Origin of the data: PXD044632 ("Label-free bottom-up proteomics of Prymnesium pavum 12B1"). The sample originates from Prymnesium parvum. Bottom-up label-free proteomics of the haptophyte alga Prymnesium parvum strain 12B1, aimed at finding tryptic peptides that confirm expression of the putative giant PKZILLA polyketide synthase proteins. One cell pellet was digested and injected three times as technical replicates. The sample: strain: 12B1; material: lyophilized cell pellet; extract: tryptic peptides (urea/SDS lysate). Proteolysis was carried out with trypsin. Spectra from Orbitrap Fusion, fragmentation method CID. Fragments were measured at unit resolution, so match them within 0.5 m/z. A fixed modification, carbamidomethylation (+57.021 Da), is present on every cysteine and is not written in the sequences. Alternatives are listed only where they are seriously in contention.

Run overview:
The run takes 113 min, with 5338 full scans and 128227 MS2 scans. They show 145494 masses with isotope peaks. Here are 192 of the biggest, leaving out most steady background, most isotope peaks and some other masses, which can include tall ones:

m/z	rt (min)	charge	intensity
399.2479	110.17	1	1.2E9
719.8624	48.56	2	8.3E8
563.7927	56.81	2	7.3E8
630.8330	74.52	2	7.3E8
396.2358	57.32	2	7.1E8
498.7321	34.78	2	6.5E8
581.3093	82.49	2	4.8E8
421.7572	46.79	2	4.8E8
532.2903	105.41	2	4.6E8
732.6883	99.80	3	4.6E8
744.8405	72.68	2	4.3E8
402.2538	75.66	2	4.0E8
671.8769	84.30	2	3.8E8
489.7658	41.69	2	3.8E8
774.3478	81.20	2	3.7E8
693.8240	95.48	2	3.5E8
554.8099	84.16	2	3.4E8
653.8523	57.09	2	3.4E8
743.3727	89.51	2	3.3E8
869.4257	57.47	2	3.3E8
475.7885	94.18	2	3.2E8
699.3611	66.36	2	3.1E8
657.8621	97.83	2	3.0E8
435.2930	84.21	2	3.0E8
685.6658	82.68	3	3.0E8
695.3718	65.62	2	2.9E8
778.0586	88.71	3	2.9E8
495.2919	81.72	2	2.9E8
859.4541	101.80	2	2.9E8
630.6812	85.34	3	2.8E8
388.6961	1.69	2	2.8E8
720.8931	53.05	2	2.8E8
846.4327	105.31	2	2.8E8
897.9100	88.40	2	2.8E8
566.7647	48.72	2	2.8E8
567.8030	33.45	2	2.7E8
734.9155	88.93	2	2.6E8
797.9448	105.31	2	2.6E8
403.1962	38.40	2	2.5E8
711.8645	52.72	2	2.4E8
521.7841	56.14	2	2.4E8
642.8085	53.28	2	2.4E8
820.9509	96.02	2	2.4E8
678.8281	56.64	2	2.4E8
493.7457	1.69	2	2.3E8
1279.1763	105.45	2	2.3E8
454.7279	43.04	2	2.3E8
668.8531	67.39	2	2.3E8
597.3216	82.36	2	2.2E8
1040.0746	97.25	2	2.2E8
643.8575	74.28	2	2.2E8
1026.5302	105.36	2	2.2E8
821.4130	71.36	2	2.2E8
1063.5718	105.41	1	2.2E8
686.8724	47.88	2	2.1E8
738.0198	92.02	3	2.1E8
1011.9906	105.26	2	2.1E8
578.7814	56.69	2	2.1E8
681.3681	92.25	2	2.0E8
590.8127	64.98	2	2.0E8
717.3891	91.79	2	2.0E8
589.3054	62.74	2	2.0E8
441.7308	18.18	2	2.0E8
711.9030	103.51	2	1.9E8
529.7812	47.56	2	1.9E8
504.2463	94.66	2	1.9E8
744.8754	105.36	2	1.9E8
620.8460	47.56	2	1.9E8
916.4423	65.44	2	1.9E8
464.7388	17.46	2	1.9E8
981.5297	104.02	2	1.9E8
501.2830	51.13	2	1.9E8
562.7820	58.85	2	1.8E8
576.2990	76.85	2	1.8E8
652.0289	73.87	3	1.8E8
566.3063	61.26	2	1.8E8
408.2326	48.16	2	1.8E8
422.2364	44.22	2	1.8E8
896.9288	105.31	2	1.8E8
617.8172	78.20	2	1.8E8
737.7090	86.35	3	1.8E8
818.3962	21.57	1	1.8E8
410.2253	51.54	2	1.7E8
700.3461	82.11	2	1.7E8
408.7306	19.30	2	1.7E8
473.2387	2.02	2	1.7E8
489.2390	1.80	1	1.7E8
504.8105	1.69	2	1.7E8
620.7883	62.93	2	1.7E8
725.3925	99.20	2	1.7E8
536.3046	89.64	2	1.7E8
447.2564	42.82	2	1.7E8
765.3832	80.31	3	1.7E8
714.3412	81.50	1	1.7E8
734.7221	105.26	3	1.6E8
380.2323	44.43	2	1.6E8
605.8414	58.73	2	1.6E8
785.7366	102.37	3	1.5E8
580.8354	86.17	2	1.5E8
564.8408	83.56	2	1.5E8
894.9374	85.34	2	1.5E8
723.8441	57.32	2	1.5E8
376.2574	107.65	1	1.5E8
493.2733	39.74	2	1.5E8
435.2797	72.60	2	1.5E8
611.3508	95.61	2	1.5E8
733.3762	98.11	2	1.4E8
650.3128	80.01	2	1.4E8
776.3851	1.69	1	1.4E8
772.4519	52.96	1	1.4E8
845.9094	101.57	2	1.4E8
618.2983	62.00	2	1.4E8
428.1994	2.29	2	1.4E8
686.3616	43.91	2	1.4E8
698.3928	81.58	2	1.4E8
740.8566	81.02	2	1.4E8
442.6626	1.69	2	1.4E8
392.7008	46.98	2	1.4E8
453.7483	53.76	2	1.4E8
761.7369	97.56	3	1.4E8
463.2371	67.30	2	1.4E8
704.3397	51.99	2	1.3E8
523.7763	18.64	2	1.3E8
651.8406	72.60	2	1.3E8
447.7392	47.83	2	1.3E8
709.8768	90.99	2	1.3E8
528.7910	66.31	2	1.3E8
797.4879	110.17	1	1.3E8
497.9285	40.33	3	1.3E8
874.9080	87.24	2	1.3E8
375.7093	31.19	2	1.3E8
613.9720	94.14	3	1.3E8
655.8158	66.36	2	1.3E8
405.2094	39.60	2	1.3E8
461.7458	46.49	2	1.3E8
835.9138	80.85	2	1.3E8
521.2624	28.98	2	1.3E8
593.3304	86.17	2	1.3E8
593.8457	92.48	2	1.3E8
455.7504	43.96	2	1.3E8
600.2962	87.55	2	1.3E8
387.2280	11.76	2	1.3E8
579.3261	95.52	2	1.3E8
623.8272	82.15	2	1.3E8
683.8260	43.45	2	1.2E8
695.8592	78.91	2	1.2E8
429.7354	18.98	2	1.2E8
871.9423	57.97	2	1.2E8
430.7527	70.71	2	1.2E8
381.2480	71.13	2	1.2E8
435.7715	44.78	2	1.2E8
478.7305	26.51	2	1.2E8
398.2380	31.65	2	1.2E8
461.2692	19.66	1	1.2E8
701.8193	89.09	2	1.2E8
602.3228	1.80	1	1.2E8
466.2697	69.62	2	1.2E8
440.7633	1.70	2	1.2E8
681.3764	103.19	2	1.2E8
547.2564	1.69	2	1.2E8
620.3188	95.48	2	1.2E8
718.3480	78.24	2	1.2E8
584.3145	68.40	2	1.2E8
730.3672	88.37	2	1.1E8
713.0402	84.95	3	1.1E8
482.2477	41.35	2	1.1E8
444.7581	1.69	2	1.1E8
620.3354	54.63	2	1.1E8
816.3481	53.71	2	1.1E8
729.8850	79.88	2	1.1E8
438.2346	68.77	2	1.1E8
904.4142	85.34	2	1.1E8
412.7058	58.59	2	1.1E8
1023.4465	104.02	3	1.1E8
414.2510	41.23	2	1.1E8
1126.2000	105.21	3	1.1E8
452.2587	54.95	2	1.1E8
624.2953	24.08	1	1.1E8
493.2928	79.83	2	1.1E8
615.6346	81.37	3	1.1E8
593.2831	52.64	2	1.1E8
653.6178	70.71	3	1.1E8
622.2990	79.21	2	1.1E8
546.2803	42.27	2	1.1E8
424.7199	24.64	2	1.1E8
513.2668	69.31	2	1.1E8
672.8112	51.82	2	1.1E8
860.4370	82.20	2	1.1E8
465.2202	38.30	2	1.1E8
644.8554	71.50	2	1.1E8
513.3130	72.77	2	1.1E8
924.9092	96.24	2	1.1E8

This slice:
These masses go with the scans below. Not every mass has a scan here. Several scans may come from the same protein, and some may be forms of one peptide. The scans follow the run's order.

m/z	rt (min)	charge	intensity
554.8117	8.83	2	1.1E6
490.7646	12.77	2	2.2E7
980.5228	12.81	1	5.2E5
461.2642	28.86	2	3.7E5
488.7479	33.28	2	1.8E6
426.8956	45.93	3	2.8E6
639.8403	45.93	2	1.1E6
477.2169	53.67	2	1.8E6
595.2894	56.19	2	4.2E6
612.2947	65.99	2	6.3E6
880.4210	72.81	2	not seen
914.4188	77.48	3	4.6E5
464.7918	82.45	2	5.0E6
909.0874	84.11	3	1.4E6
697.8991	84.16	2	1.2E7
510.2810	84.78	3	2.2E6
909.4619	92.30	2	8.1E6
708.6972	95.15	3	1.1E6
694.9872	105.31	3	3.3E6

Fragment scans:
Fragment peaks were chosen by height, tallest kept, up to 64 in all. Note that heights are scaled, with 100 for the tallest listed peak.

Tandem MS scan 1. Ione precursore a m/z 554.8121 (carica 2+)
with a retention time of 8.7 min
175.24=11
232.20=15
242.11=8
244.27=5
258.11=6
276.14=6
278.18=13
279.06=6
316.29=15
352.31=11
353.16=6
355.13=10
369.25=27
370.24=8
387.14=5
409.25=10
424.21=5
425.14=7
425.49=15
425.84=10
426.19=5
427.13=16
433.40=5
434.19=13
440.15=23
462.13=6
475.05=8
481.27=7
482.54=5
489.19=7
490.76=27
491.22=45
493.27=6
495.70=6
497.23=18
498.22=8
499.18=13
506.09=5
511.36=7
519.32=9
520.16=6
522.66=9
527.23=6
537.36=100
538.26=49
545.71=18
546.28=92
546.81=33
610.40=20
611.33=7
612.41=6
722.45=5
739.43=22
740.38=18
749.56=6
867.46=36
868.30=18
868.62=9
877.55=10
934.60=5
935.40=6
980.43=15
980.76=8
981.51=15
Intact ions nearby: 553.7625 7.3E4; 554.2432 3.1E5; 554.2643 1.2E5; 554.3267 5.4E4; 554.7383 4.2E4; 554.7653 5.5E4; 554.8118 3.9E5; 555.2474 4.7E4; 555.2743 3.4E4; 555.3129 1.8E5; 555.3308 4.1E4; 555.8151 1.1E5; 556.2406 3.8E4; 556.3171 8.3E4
Suggested sequence: KLQELQHGR 99%
Ion assignments: 175.24 is y1; 232.20 is y2; 369.25 is y3; 497.23 is y4; 610.40 is y5; 739.43 is y6; 867.46 is y7; 434.19 is y7^2; 980.43 is y8; 491.22 is y8^2; 242.11 is b2; 499.18 is b4; 612.41 is b5; 877.55 is b7; 934.60 is b8; 352.31 is b3-H2O; 481.27 is b4-H2O; 546.28 is p-H2O^2; 498.22 is y4 isotope; 611.33 is y5 isotope; 868.30 is y7 isotope

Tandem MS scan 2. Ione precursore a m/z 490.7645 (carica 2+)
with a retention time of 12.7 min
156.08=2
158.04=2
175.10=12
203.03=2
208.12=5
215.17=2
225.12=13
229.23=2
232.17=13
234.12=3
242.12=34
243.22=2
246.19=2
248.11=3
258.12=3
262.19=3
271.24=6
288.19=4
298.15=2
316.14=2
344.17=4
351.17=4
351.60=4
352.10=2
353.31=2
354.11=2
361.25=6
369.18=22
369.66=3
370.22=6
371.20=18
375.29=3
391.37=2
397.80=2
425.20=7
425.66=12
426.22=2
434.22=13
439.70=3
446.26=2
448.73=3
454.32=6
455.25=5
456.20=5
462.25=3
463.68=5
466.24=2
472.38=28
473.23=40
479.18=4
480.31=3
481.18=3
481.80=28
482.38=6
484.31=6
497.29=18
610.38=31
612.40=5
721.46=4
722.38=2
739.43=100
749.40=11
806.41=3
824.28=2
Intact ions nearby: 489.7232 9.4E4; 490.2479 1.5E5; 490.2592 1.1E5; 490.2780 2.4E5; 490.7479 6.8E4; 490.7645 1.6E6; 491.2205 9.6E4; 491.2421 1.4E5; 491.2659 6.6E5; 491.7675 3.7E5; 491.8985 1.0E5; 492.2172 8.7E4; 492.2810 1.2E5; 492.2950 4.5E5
Against scan 1, this peptide measures about 128.10 Da lighter. Shared peaks include scan 1's y1, y2, y3, y4, y5, y6 and y7^2. Moved by the same mass: that scan's b4 to 371.20 (b3 here), b5 to 484.31 (b4 here), b7 to 749.40 (b6 here), b8 to 806.41 (b7 here).
Suggested sequence: LQELQHGR 99%
Ion assignments: 175.10 is y1; 232.17 is y2; 369.18 is y3; 497.29 is y4; 610.38 is y5; 739.43 is y6; 434.22 is y7^2; 242.12 is b2; 371.20 is b3; 484.31 is b4; 612.40 is b5; 749.40 is b6; 806.41 is b7; 351.17 is y3-H2O; 225.12 is b2-NH3; 466.24 is b4-H2O; 481.80 is p-H2O^2

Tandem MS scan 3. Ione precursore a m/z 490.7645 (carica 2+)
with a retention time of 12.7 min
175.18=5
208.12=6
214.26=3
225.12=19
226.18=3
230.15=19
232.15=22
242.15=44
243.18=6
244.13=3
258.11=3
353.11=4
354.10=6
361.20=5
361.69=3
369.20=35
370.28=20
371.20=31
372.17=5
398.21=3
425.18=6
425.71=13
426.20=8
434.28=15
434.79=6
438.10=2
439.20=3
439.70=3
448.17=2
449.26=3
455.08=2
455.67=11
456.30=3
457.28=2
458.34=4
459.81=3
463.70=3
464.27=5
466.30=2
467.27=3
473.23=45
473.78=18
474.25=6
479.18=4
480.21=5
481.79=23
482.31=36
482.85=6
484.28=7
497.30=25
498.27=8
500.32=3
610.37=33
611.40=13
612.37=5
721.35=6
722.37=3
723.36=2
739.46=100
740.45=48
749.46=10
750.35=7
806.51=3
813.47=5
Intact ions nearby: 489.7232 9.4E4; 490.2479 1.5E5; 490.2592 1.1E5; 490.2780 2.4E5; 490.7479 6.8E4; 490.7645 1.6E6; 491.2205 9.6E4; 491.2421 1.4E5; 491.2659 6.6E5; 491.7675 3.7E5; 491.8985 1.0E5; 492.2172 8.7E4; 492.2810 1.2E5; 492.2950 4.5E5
Same precursor as scan 2 and at about the same time. The peaks in common include that scan's b7, y1, y2, y3, y4, y5, y6 and y7^2.
Suggested sequence: LQELQHGR 99%
Ion assignments: 175.18 is y1; 232.15 is y2; 369.20 is y3; 497.30 is y4; 610.37 is y5; 739.46 is y6; 434.28 is y7^2; 242.15 is b2; 371.20 is b3; 484.28 is b4; 612.37 is b5; 749.46 is b6; 806.51 is b7; 480.21 is y4-NH3; 225.12 is b2-NH3; 353.11 is b3-H2O; 354.10 is b3-NH3; 466.30 is b4-H2O; 467.27 is b4-NH3; 456.30 is a4; 481.79 is p-H2O^2; 372.17 is b3 isotope; 498.27 is y4 isotope; 611.40 is y5 isotope; 740.45 is y6 isotope

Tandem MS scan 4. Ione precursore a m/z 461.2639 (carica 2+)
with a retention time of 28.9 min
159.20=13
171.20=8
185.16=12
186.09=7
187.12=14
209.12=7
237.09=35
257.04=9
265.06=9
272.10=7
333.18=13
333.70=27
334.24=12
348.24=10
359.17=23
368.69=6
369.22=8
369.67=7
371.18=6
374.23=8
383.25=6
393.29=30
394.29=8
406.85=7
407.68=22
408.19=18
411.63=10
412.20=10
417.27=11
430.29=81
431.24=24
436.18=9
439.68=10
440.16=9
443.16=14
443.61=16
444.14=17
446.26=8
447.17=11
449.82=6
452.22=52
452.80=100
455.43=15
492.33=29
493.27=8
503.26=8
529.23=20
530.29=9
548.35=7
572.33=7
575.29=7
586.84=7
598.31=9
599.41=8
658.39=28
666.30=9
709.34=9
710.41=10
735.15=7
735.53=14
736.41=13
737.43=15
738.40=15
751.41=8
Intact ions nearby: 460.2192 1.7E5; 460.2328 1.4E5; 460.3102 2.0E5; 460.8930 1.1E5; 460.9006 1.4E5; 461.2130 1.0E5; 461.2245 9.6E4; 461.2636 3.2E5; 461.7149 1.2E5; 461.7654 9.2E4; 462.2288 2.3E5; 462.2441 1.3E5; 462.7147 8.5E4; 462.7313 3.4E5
Suggested sequence: VGVHVPTGR 99%
Ion assignments: 333.18 is y3; 430.29 is y4; 529.23 is y5; 666.30 is y6; 333.70 is y6^2; 383.25 is y7^2; 393.29 is b4; 492.33 is b5; 572.33 is b6-NH3; 452.22 is p-H2O^2; 394.29 is b4 isotope; 431.24 is y4 isotope; 493.27 is b5 isotope; 530.29 is y5 isotope

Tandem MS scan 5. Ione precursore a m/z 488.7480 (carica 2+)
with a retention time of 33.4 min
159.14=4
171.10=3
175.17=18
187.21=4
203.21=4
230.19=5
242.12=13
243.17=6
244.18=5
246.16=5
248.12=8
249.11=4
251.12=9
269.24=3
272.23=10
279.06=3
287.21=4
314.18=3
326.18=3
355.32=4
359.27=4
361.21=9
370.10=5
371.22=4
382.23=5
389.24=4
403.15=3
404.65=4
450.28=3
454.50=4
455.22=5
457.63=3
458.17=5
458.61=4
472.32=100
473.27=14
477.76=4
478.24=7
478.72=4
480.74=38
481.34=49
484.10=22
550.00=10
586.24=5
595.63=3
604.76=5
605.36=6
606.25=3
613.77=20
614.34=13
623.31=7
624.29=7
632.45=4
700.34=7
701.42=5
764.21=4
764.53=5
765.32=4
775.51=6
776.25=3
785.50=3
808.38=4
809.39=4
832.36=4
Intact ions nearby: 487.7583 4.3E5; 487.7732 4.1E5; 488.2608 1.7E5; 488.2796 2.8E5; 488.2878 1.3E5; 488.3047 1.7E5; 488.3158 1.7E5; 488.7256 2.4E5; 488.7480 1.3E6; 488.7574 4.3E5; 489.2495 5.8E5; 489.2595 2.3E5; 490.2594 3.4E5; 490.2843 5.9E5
Suggested sequence: no peptide assigned

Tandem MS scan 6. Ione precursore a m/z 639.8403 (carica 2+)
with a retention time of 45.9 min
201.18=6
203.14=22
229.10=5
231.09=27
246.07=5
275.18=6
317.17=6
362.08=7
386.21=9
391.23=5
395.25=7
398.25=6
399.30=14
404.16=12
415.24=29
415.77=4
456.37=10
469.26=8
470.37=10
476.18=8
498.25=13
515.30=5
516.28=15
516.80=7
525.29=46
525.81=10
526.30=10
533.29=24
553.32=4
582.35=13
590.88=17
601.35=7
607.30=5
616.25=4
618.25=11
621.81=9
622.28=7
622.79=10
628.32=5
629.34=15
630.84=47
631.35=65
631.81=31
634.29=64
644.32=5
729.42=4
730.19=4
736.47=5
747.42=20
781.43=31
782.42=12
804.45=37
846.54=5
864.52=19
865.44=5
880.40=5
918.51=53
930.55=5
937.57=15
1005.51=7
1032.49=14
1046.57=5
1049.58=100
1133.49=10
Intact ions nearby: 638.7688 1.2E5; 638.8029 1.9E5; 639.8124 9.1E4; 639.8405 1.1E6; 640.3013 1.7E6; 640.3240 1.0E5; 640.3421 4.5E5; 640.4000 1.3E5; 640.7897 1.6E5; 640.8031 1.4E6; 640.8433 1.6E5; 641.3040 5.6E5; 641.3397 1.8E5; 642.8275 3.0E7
Suggested sequence: DLLGVHTQPNGK 99%
Ion assignments: 415.24 is y4; 644.32 is y6; 781.43 is y7; 391.23 is y7^2; 880.40 is y8; 937.57 is y9; 469.26 is y9^2; 525.81 is y10^2; 582.35 is y11^2; 229.10 is b2; 399.30 is b4; 498.25 is b5; 736.47 is b7; 864.52 is b8; 398.25 is y4-NH3; 525.29 is y5-H2O; 516.80 is y10-H2O^2; 846.54 is b8-H2O; 201.18 is a2; 470.37 is a5; 607.30 is a6; 630.84 is p-H2O^2; 782.42 is y7 isotope; 865.44 is b8 isotope

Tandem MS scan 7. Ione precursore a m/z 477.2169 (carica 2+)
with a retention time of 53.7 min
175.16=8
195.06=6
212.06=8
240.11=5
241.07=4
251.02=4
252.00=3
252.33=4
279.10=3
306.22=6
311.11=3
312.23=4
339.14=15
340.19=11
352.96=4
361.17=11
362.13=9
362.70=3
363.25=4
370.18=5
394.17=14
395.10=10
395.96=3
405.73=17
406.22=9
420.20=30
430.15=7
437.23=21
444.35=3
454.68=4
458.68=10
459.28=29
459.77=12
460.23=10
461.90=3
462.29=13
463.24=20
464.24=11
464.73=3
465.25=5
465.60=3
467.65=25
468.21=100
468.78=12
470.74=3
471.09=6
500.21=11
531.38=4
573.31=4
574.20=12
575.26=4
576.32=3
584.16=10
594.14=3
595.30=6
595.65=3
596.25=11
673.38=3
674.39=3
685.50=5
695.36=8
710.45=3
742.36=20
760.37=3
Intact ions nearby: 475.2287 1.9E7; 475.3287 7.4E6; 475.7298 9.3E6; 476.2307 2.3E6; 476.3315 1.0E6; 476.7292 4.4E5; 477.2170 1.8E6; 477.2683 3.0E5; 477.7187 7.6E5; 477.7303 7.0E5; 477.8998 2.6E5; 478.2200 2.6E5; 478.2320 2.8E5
Suggested sequence: NPGTFMMR 99%
Ion assignments: 175.16 is y1; 306.22 is y2; 437.23 is y3; 584.16 is y4; 742.36 is y6; 212.06 is b2; 370.18 is b4; 195.06 is b2-NH3; 500.21 is b5-NH3; 420.20 is y3-NH3 or y7^2; 468.21 is p-H2O^2

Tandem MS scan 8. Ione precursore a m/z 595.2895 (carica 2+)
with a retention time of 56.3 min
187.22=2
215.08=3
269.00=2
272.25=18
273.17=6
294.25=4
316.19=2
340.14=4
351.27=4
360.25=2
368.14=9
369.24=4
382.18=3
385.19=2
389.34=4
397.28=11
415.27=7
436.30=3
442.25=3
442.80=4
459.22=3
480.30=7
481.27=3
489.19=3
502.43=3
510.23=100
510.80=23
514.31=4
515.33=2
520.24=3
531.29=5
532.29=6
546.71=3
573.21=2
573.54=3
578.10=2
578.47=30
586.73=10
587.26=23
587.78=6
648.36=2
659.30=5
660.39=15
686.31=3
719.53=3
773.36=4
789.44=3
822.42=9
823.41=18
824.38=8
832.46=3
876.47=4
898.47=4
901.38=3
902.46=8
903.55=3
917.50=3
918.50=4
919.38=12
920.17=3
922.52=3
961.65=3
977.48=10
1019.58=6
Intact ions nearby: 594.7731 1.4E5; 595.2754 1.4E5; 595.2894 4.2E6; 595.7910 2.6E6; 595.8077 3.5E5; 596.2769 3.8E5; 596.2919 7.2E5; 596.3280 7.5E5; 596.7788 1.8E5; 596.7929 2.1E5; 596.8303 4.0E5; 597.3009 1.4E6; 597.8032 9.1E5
Suggested sequence: GNPVYCNLPR 99%
Ion assignments: 272.25 is y2; 385.19 is y3; 659.30 is y5; 822.42 is y6; 510.23 is y8^2; 269.00 is b3; 368.14 is b4; 531.29 is b5; 918.50 is b8; 351.27 is b4-NH3; 514.31 is b5-NH3; 901.38 is b8-NH3; 340.14 is a4; 587.26 is p-NH3^2

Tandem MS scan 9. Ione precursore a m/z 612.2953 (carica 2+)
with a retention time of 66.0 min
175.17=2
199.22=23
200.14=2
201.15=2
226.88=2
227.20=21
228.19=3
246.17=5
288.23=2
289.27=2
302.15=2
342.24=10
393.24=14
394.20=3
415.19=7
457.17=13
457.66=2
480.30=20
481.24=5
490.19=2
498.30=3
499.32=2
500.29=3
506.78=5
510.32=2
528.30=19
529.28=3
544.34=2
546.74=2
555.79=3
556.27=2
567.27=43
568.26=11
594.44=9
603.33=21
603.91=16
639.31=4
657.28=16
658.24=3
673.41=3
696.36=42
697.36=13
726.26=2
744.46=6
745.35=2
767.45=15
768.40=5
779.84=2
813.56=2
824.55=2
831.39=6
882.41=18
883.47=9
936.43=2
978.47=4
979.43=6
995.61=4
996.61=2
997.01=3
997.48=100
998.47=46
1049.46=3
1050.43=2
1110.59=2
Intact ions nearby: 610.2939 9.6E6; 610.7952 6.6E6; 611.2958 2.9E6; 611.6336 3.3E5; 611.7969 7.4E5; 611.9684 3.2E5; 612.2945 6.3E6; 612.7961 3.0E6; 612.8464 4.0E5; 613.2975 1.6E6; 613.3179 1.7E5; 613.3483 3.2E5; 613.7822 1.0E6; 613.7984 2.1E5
Suggested sequence: LLDDAESSFAR 99%
Ion assignments: 175.17 is y1; 246.17 is y2; 393.24 is y3; 480.30 is y4; 567.27 is y5; 696.36 is y6; 767.45 is y7; 882.41 is y8; 997.48 is y9; 1110.59 is y10; 555.79 is y10^2; 227.20 is b2; 342.24 is b3; 457.17 is b4; 528.30 is b5; 657.28 is b6; 744.46 is b7; 831.39 is b8; 978.47 is b9; 1049.46 is b10; 979.43 is y9-H2O; 510.32 is b5-H2O; 639.31 is b6-H2O; 726.26 is b7-H2O; 199.22 is a2; 500.29 is a5; 603.33 is p-H2O^2; 394.20 is y3 isotope; 481.24 is y4 isotope; 529.28 is b5 isotope; 568.26 is y5 isotope; 658.24 is b6 isotope; 697.36 is y6 isotope; 745.35 is b7 isotope; 768.40 is y7 isotope; 883.47 is y8 isotope; 998.47 is y9 isotope; 1050.43 is b10 isotope

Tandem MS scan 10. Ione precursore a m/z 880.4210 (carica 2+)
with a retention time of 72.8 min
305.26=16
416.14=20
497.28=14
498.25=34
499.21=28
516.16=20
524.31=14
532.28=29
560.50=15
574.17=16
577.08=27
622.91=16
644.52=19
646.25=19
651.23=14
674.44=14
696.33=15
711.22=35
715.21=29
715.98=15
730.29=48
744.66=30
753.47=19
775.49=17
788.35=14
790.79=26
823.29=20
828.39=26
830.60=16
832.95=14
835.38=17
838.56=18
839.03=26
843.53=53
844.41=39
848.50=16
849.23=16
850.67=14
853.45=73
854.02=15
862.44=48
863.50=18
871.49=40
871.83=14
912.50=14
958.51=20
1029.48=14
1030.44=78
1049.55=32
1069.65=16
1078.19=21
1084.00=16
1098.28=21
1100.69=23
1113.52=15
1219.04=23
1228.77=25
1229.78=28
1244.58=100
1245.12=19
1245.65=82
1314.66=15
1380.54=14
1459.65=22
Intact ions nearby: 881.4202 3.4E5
Suggested sequence: SCGQVQAADIGLMGGPAK 80%; or other 20%
Ion assignments: 560.50 is y6; 730.29 is y8; 843.53 is y9; 958.51 is y10; 1029.48 is y11; 1100.69 is y12; 1228.77 is y13; 305.26 is b3; 532.28 is b5; 1030.44 is b10; 416.14 is b4-NH3; 1069.65 is b11-H2O; 1314.66 is b13-NH3; 871.49 is p-H2O^2

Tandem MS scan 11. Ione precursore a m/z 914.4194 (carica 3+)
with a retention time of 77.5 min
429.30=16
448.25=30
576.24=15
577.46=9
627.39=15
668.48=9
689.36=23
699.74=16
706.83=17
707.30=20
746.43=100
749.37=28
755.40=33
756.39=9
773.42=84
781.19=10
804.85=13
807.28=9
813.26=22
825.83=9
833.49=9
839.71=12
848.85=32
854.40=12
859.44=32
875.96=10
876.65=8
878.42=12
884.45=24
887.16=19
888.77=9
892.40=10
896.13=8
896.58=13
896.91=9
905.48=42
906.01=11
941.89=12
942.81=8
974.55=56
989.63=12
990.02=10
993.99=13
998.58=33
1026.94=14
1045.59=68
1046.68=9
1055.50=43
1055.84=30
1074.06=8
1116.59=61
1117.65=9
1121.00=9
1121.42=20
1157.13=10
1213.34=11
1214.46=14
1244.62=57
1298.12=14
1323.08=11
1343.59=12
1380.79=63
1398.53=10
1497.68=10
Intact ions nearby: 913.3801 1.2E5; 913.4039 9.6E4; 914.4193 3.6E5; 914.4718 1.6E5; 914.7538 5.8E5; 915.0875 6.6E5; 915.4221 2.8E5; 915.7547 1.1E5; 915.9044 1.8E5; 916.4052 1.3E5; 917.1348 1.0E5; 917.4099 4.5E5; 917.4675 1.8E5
Suggested sequence: IHWTGCPNSCGQVQAADIGLM[Oxidation]GGPAK 99%
Ion assignments: 429.30 is y5; 576.24 is y6; 689.36 is y7; 746.43 is y8; 859.44 is y9; 974.55 is y10; 1045.59 is y11; 1116.59 is y12; 1244.62 is y13; 1343.59 is y14; 888.77 is y18^2; 993.99 is y20^2; 1074.06 is y21^2; 755.40 is b6; 1398.53 is b12; 699.74 is b12^2; 1497.68 is b13; 749.37 is b13^2; 813.26 is b14^2; 848.85 is b15^2; 884.45 is b16^2; 941.89 is b17^2; 998.58 is b18^2; 1026.94 is b19^2; 1157.13 is b21^2; 1298.12 is b25^2; 989.63 is b18-H2O^2; 756.39 is b6 isotope; 1046.68 is y11 isotope; 1117.65 is y12 isotope

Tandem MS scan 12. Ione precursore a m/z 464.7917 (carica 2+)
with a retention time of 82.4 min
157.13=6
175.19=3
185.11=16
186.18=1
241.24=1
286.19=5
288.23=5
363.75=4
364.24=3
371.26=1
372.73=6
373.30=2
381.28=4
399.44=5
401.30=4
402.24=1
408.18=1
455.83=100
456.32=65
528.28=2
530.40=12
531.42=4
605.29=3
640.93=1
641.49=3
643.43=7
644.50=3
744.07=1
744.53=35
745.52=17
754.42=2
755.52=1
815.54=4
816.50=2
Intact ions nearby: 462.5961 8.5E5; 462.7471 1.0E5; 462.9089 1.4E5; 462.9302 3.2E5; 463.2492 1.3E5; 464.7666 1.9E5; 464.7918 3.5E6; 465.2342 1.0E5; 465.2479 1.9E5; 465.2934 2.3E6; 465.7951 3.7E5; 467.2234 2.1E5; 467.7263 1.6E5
Suggested sequence: IATLELLR 99%
Ion assignments: 175.19 is y1; 288.23 is y2; 401.30 is y3; 530.40 is y4; 643.43 is y5; 744.53 is y6; 372.73 is y6^2; 815.54 is y7; 185.11 is b2; 286.19 is b3; 528.28 is b5; 641.49 is b6; 754.42 is b7; 363.75 is y6-H2O^2; 381.28 is b4-H2O; 455.83 is p-H2O^2; 402.24 is y3 isotope; 531.42 is y4 isotope; 644.50 is y5 isotope; 745.52 is y6 isotope; 755.52 is b7 isotope; 816.50 is y7 isotope

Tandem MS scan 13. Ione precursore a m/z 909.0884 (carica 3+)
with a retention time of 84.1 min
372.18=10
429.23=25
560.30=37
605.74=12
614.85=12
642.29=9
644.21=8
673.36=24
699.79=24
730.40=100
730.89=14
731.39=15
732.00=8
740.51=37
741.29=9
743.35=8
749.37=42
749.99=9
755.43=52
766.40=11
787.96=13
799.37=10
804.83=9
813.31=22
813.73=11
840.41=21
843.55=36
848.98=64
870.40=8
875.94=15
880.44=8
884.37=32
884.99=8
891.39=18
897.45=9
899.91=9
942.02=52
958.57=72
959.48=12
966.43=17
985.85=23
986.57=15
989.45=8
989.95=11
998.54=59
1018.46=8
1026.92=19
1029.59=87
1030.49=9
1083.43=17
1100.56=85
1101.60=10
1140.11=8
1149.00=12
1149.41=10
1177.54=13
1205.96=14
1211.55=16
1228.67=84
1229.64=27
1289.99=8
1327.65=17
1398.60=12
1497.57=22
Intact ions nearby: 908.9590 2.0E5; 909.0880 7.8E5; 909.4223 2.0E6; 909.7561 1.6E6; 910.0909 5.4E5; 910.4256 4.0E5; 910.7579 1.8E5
Relative to scan 11, the neutral mass is about 15.99 Da lighter. The peaks in common include scan 11's b13^2, b14^2, b15^2, b16^2, b17^2, b18^2, b19^2 and y5. Shifted by that mass, divided by the ion's charge: scan 11's b21^2 to 1149.00, b25^2 to 1289.99, y6 to 560.30, y7 to 673.36, y8 to 730.40.
Suggested sequence: IHWTGCPNSCGQVQAADIGLMGGPAK 99%
Ion assignments: 372.18 is y4; 429.23 is y5; 560.30 is y6; 673.36 is y7; 730.40 is y8; 843.55 is y9; 958.57 is y10; 1029.59 is y11; 1100.56 is y12; 1228.67 is y13; 614.85 is y13^2; 1327.65 is y14; 880.44 is y18^2; 985.85 is y20^2; 755.43 is b6; 966.43 is b8; 1398.60 is b12; 699.79 is b12^2; 1497.57 is b13; 749.37 is b13^2; 813.31 is b14^2; 848.98 is b15^2; 884.37 is b16^2; 942.02 is b17^2; 998.54 is b18^2; 1026.92 is b19^2; 1083.43 is b20^2; 1149.00 is b21^2; 1177.54 is b22^2; 1205.96 is b23^2; 1289.99 is b25^2; 740.51 is b13-H2O^2; 989.45 is b18-H2O^2; 1140.11 is b21-H2O^2; 959.48 is y10 isotope; 1030.49 is y11 isotope; 1101.60 is y12 isotope; 1229.64 is y13 isotope

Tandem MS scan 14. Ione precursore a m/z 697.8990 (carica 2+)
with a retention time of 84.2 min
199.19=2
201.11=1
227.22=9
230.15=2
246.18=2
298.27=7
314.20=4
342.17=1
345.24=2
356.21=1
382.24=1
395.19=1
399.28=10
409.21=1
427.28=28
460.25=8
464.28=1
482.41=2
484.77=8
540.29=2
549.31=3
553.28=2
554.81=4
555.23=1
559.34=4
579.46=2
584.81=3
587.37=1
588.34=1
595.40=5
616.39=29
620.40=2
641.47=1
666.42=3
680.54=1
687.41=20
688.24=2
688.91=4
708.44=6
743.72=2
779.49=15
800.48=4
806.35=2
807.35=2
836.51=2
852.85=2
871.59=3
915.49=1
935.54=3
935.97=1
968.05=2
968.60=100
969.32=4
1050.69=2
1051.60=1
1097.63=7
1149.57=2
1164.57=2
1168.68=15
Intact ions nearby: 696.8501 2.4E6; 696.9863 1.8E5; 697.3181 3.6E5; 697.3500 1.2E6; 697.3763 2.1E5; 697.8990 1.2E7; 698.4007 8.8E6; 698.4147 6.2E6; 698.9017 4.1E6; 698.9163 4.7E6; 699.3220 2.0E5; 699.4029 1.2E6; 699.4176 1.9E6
Suggested sequence: LLAEPALAGVDVAR 99%
Ion assignments: 246.18 is y2; 345.24 is y3; 460.25 is y4; 559.34 is y5; 616.39 is y6; 687.41 is y7; 800.48 is y8; 871.59 is y9; 968.60 is y10; 484.77 is y10^2; 1097.63 is y11; 549.31 is y11^2; 1168.68 is y12; 584.81 is y12^2; 227.22 is b2; 298.27 is b3; 427.28 is b4; 595.40 is b6; 708.44 is b7; 779.49 is b8; 836.51 is b9; 935.54 is b10; 199.19 is a2; 399.28 is a4; 688.91 is p-H2O^2; 688.24 is y7 isotope

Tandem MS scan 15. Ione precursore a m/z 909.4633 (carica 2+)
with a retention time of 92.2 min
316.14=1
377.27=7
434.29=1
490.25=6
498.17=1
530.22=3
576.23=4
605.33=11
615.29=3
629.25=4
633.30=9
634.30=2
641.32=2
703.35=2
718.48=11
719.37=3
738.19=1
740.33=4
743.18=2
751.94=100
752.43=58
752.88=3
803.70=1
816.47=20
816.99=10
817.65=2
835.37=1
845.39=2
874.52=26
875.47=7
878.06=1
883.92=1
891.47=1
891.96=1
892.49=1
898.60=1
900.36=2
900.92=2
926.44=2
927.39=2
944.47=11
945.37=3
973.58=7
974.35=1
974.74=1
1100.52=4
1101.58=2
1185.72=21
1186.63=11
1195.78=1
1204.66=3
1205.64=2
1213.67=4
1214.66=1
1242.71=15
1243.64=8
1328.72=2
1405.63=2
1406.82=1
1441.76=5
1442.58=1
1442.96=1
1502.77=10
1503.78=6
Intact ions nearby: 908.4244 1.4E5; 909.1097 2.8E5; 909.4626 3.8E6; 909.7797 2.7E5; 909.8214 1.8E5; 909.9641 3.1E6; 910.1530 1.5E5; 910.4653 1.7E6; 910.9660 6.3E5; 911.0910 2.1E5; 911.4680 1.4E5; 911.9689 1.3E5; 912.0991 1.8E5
Suggested sequence: SVEPYGPDVGVIDITTR 99%
Ion assignments: 377.27 is y3; 490.25 is y4; 605.33 is y5; 718.48 is y6; 874.52 is y8; 973.58 is y9; 1185.72 is y11; 1242.71 is y12; 1502.77 is y14; 751.94 is y14^2; 816.47 is y15^2; 576.23 is b5; 633.30 is b6; 845.39 is b8; 944.47 is b9; 1100.52 is b11; 1213.67 is b12; 1441.76 is b14; 615.29 is b6-H2O; 634.30 is b6 isotope; 719.37 is y6 isotope; 875.47 is y8 isotope; 945.37 is b9 isotope; 1101.58 is b11 isotope; 1186.63 is y11 isotope; 1214.66 is b12 isotope; 1243.64 is y12 isotope; 1442.58 is b14 isotope; 1503.78 is y14 isotope

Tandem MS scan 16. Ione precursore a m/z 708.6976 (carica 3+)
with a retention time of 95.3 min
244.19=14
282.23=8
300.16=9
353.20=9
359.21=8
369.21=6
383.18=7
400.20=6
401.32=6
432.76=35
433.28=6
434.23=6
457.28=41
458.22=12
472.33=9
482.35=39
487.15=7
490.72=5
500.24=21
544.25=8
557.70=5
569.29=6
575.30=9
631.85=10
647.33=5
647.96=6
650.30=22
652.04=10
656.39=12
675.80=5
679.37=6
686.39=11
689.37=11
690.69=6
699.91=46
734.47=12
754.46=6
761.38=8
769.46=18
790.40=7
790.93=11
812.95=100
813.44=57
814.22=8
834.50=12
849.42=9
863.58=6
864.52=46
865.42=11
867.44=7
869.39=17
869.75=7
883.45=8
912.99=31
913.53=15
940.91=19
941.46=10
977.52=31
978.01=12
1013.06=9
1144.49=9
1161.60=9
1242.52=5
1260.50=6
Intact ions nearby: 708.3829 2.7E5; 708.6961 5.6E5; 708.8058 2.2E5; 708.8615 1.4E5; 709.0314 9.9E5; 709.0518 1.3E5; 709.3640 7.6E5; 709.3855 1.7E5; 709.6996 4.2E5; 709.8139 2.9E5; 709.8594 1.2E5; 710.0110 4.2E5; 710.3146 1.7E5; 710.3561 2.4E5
Suggested sequence: VAESISCDIWVPATLHAVR 99%
Ion assignments: 864.52 is y8; 432.76 is y8^2; 575.30 is y10^2; 631.85 is y11^2; 689.37 is y12^2; 769.46 is y13^2; 812.95 is y14^2; 869.39 is y15^2; 912.99 is y16^2; 977.52 is y17^2; 652.04 is y17^3; 1013.06 is y18^2; 675.80 is y18^3; 300.16 is b3; 500.24 is b5; 1161.60 is b10; 1260.50 is b11; 282.23 is b3-H2O; 369.21 is b4-H2O; 569.29 is b6-H2O; 1242.52 is b11-H2O; 359.21 is a4; 472.33 is a5; 482.35 is y4 or y9^2; 865.42 is y8 isotope

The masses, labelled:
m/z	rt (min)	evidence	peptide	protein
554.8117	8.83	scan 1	KLQELQHGR	Uncharacterized protein (A0AB34JVY0)
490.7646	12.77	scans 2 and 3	LQELQHGR	Uncharacterized protein (A0AB34JVY0)
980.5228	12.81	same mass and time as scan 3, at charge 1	LQELQHGR	Uncharacterized protein (A0AB34JVY0)
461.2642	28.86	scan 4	VGVHVPTGR	Ferredoxin--nitrite reductase, chloroplastic (A0AB34IXA9)
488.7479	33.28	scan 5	unassigned	-
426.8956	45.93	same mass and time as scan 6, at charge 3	DLLGVHTQPNGK	Ferredoxin--nitrite reductase, chloroplastic (A0AB34IXA9)
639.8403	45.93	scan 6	DLLGVHTQPNGK	Ferredoxin--nitrite reductase, chloroplastic (A0AB34IXA9)
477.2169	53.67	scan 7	NPGTFMMR	Ferredoxin--nitrite reductase, chloroplastic (A0AB34IXA9)
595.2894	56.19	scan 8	GNPVYCNLPR	Ferredoxin--nitrite reductase, chloroplastic (A0AB34IXA9)
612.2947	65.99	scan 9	LLDDAESSFAR	Ferredoxin--nitrite reductase, chloroplastic (A0AB34IXA9)
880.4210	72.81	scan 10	SCGQVQAADIGLMGGPAK (uncertain)	Ferredoxin--nitrite reductase, chloroplastic (A0AB34IXA9), if the peptide is right
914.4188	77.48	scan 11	IHWTGCPNSCGQVQAADIGLM[Oxidation]GGPAK	Ferredoxin--nitrite reductase, chloroplastic (A0AB34IXA9)
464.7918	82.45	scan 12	IATLELLR	Uncharacterized protein (A0AB34JVY0)
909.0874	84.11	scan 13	IHWTGCPNSCGQVQAADIGLMGGPAK	Ferredoxin--nitrite reductase, chloroplastic (A0AB34IXA9)
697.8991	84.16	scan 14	LLAEPALAGVDVAR	Ferredoxin--nitrite reductase, chloroplastic (A0AB34IXA9)
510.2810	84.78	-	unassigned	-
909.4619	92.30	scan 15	SVEPYGPDVGVIDITTR	Ferredoxin--nitrite reductase, chloroplastic (A0AB34IXA9)
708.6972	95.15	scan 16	VAESISCDIWVPATLHAVR	Ferredoxin--nitrite reductase, chloroplastic (A0AB34IXA9)
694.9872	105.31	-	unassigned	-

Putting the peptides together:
- Scans 1, 2, 3 and 12: 3 peptides of Uncharacterized protein (AB1Y20_019956, A0AB34JVY0). These scans cover residues 155-163 and 167-174 of its 199 residues.
- Scans 4, 6, 7, 8, 9, 11, 13, 14, 15 and 16: 9 peptides of Ferredoxin--nitrite reductase, chloroplastic (AB1Y20_004709, A0AB34IXA9). These scans cover residues 44-54, 136-143, 162-178, 253-262, 311-329, 369-382, 395-406, 409-417 and 521-546 of its 608 residues. Scan 10 may belong here too.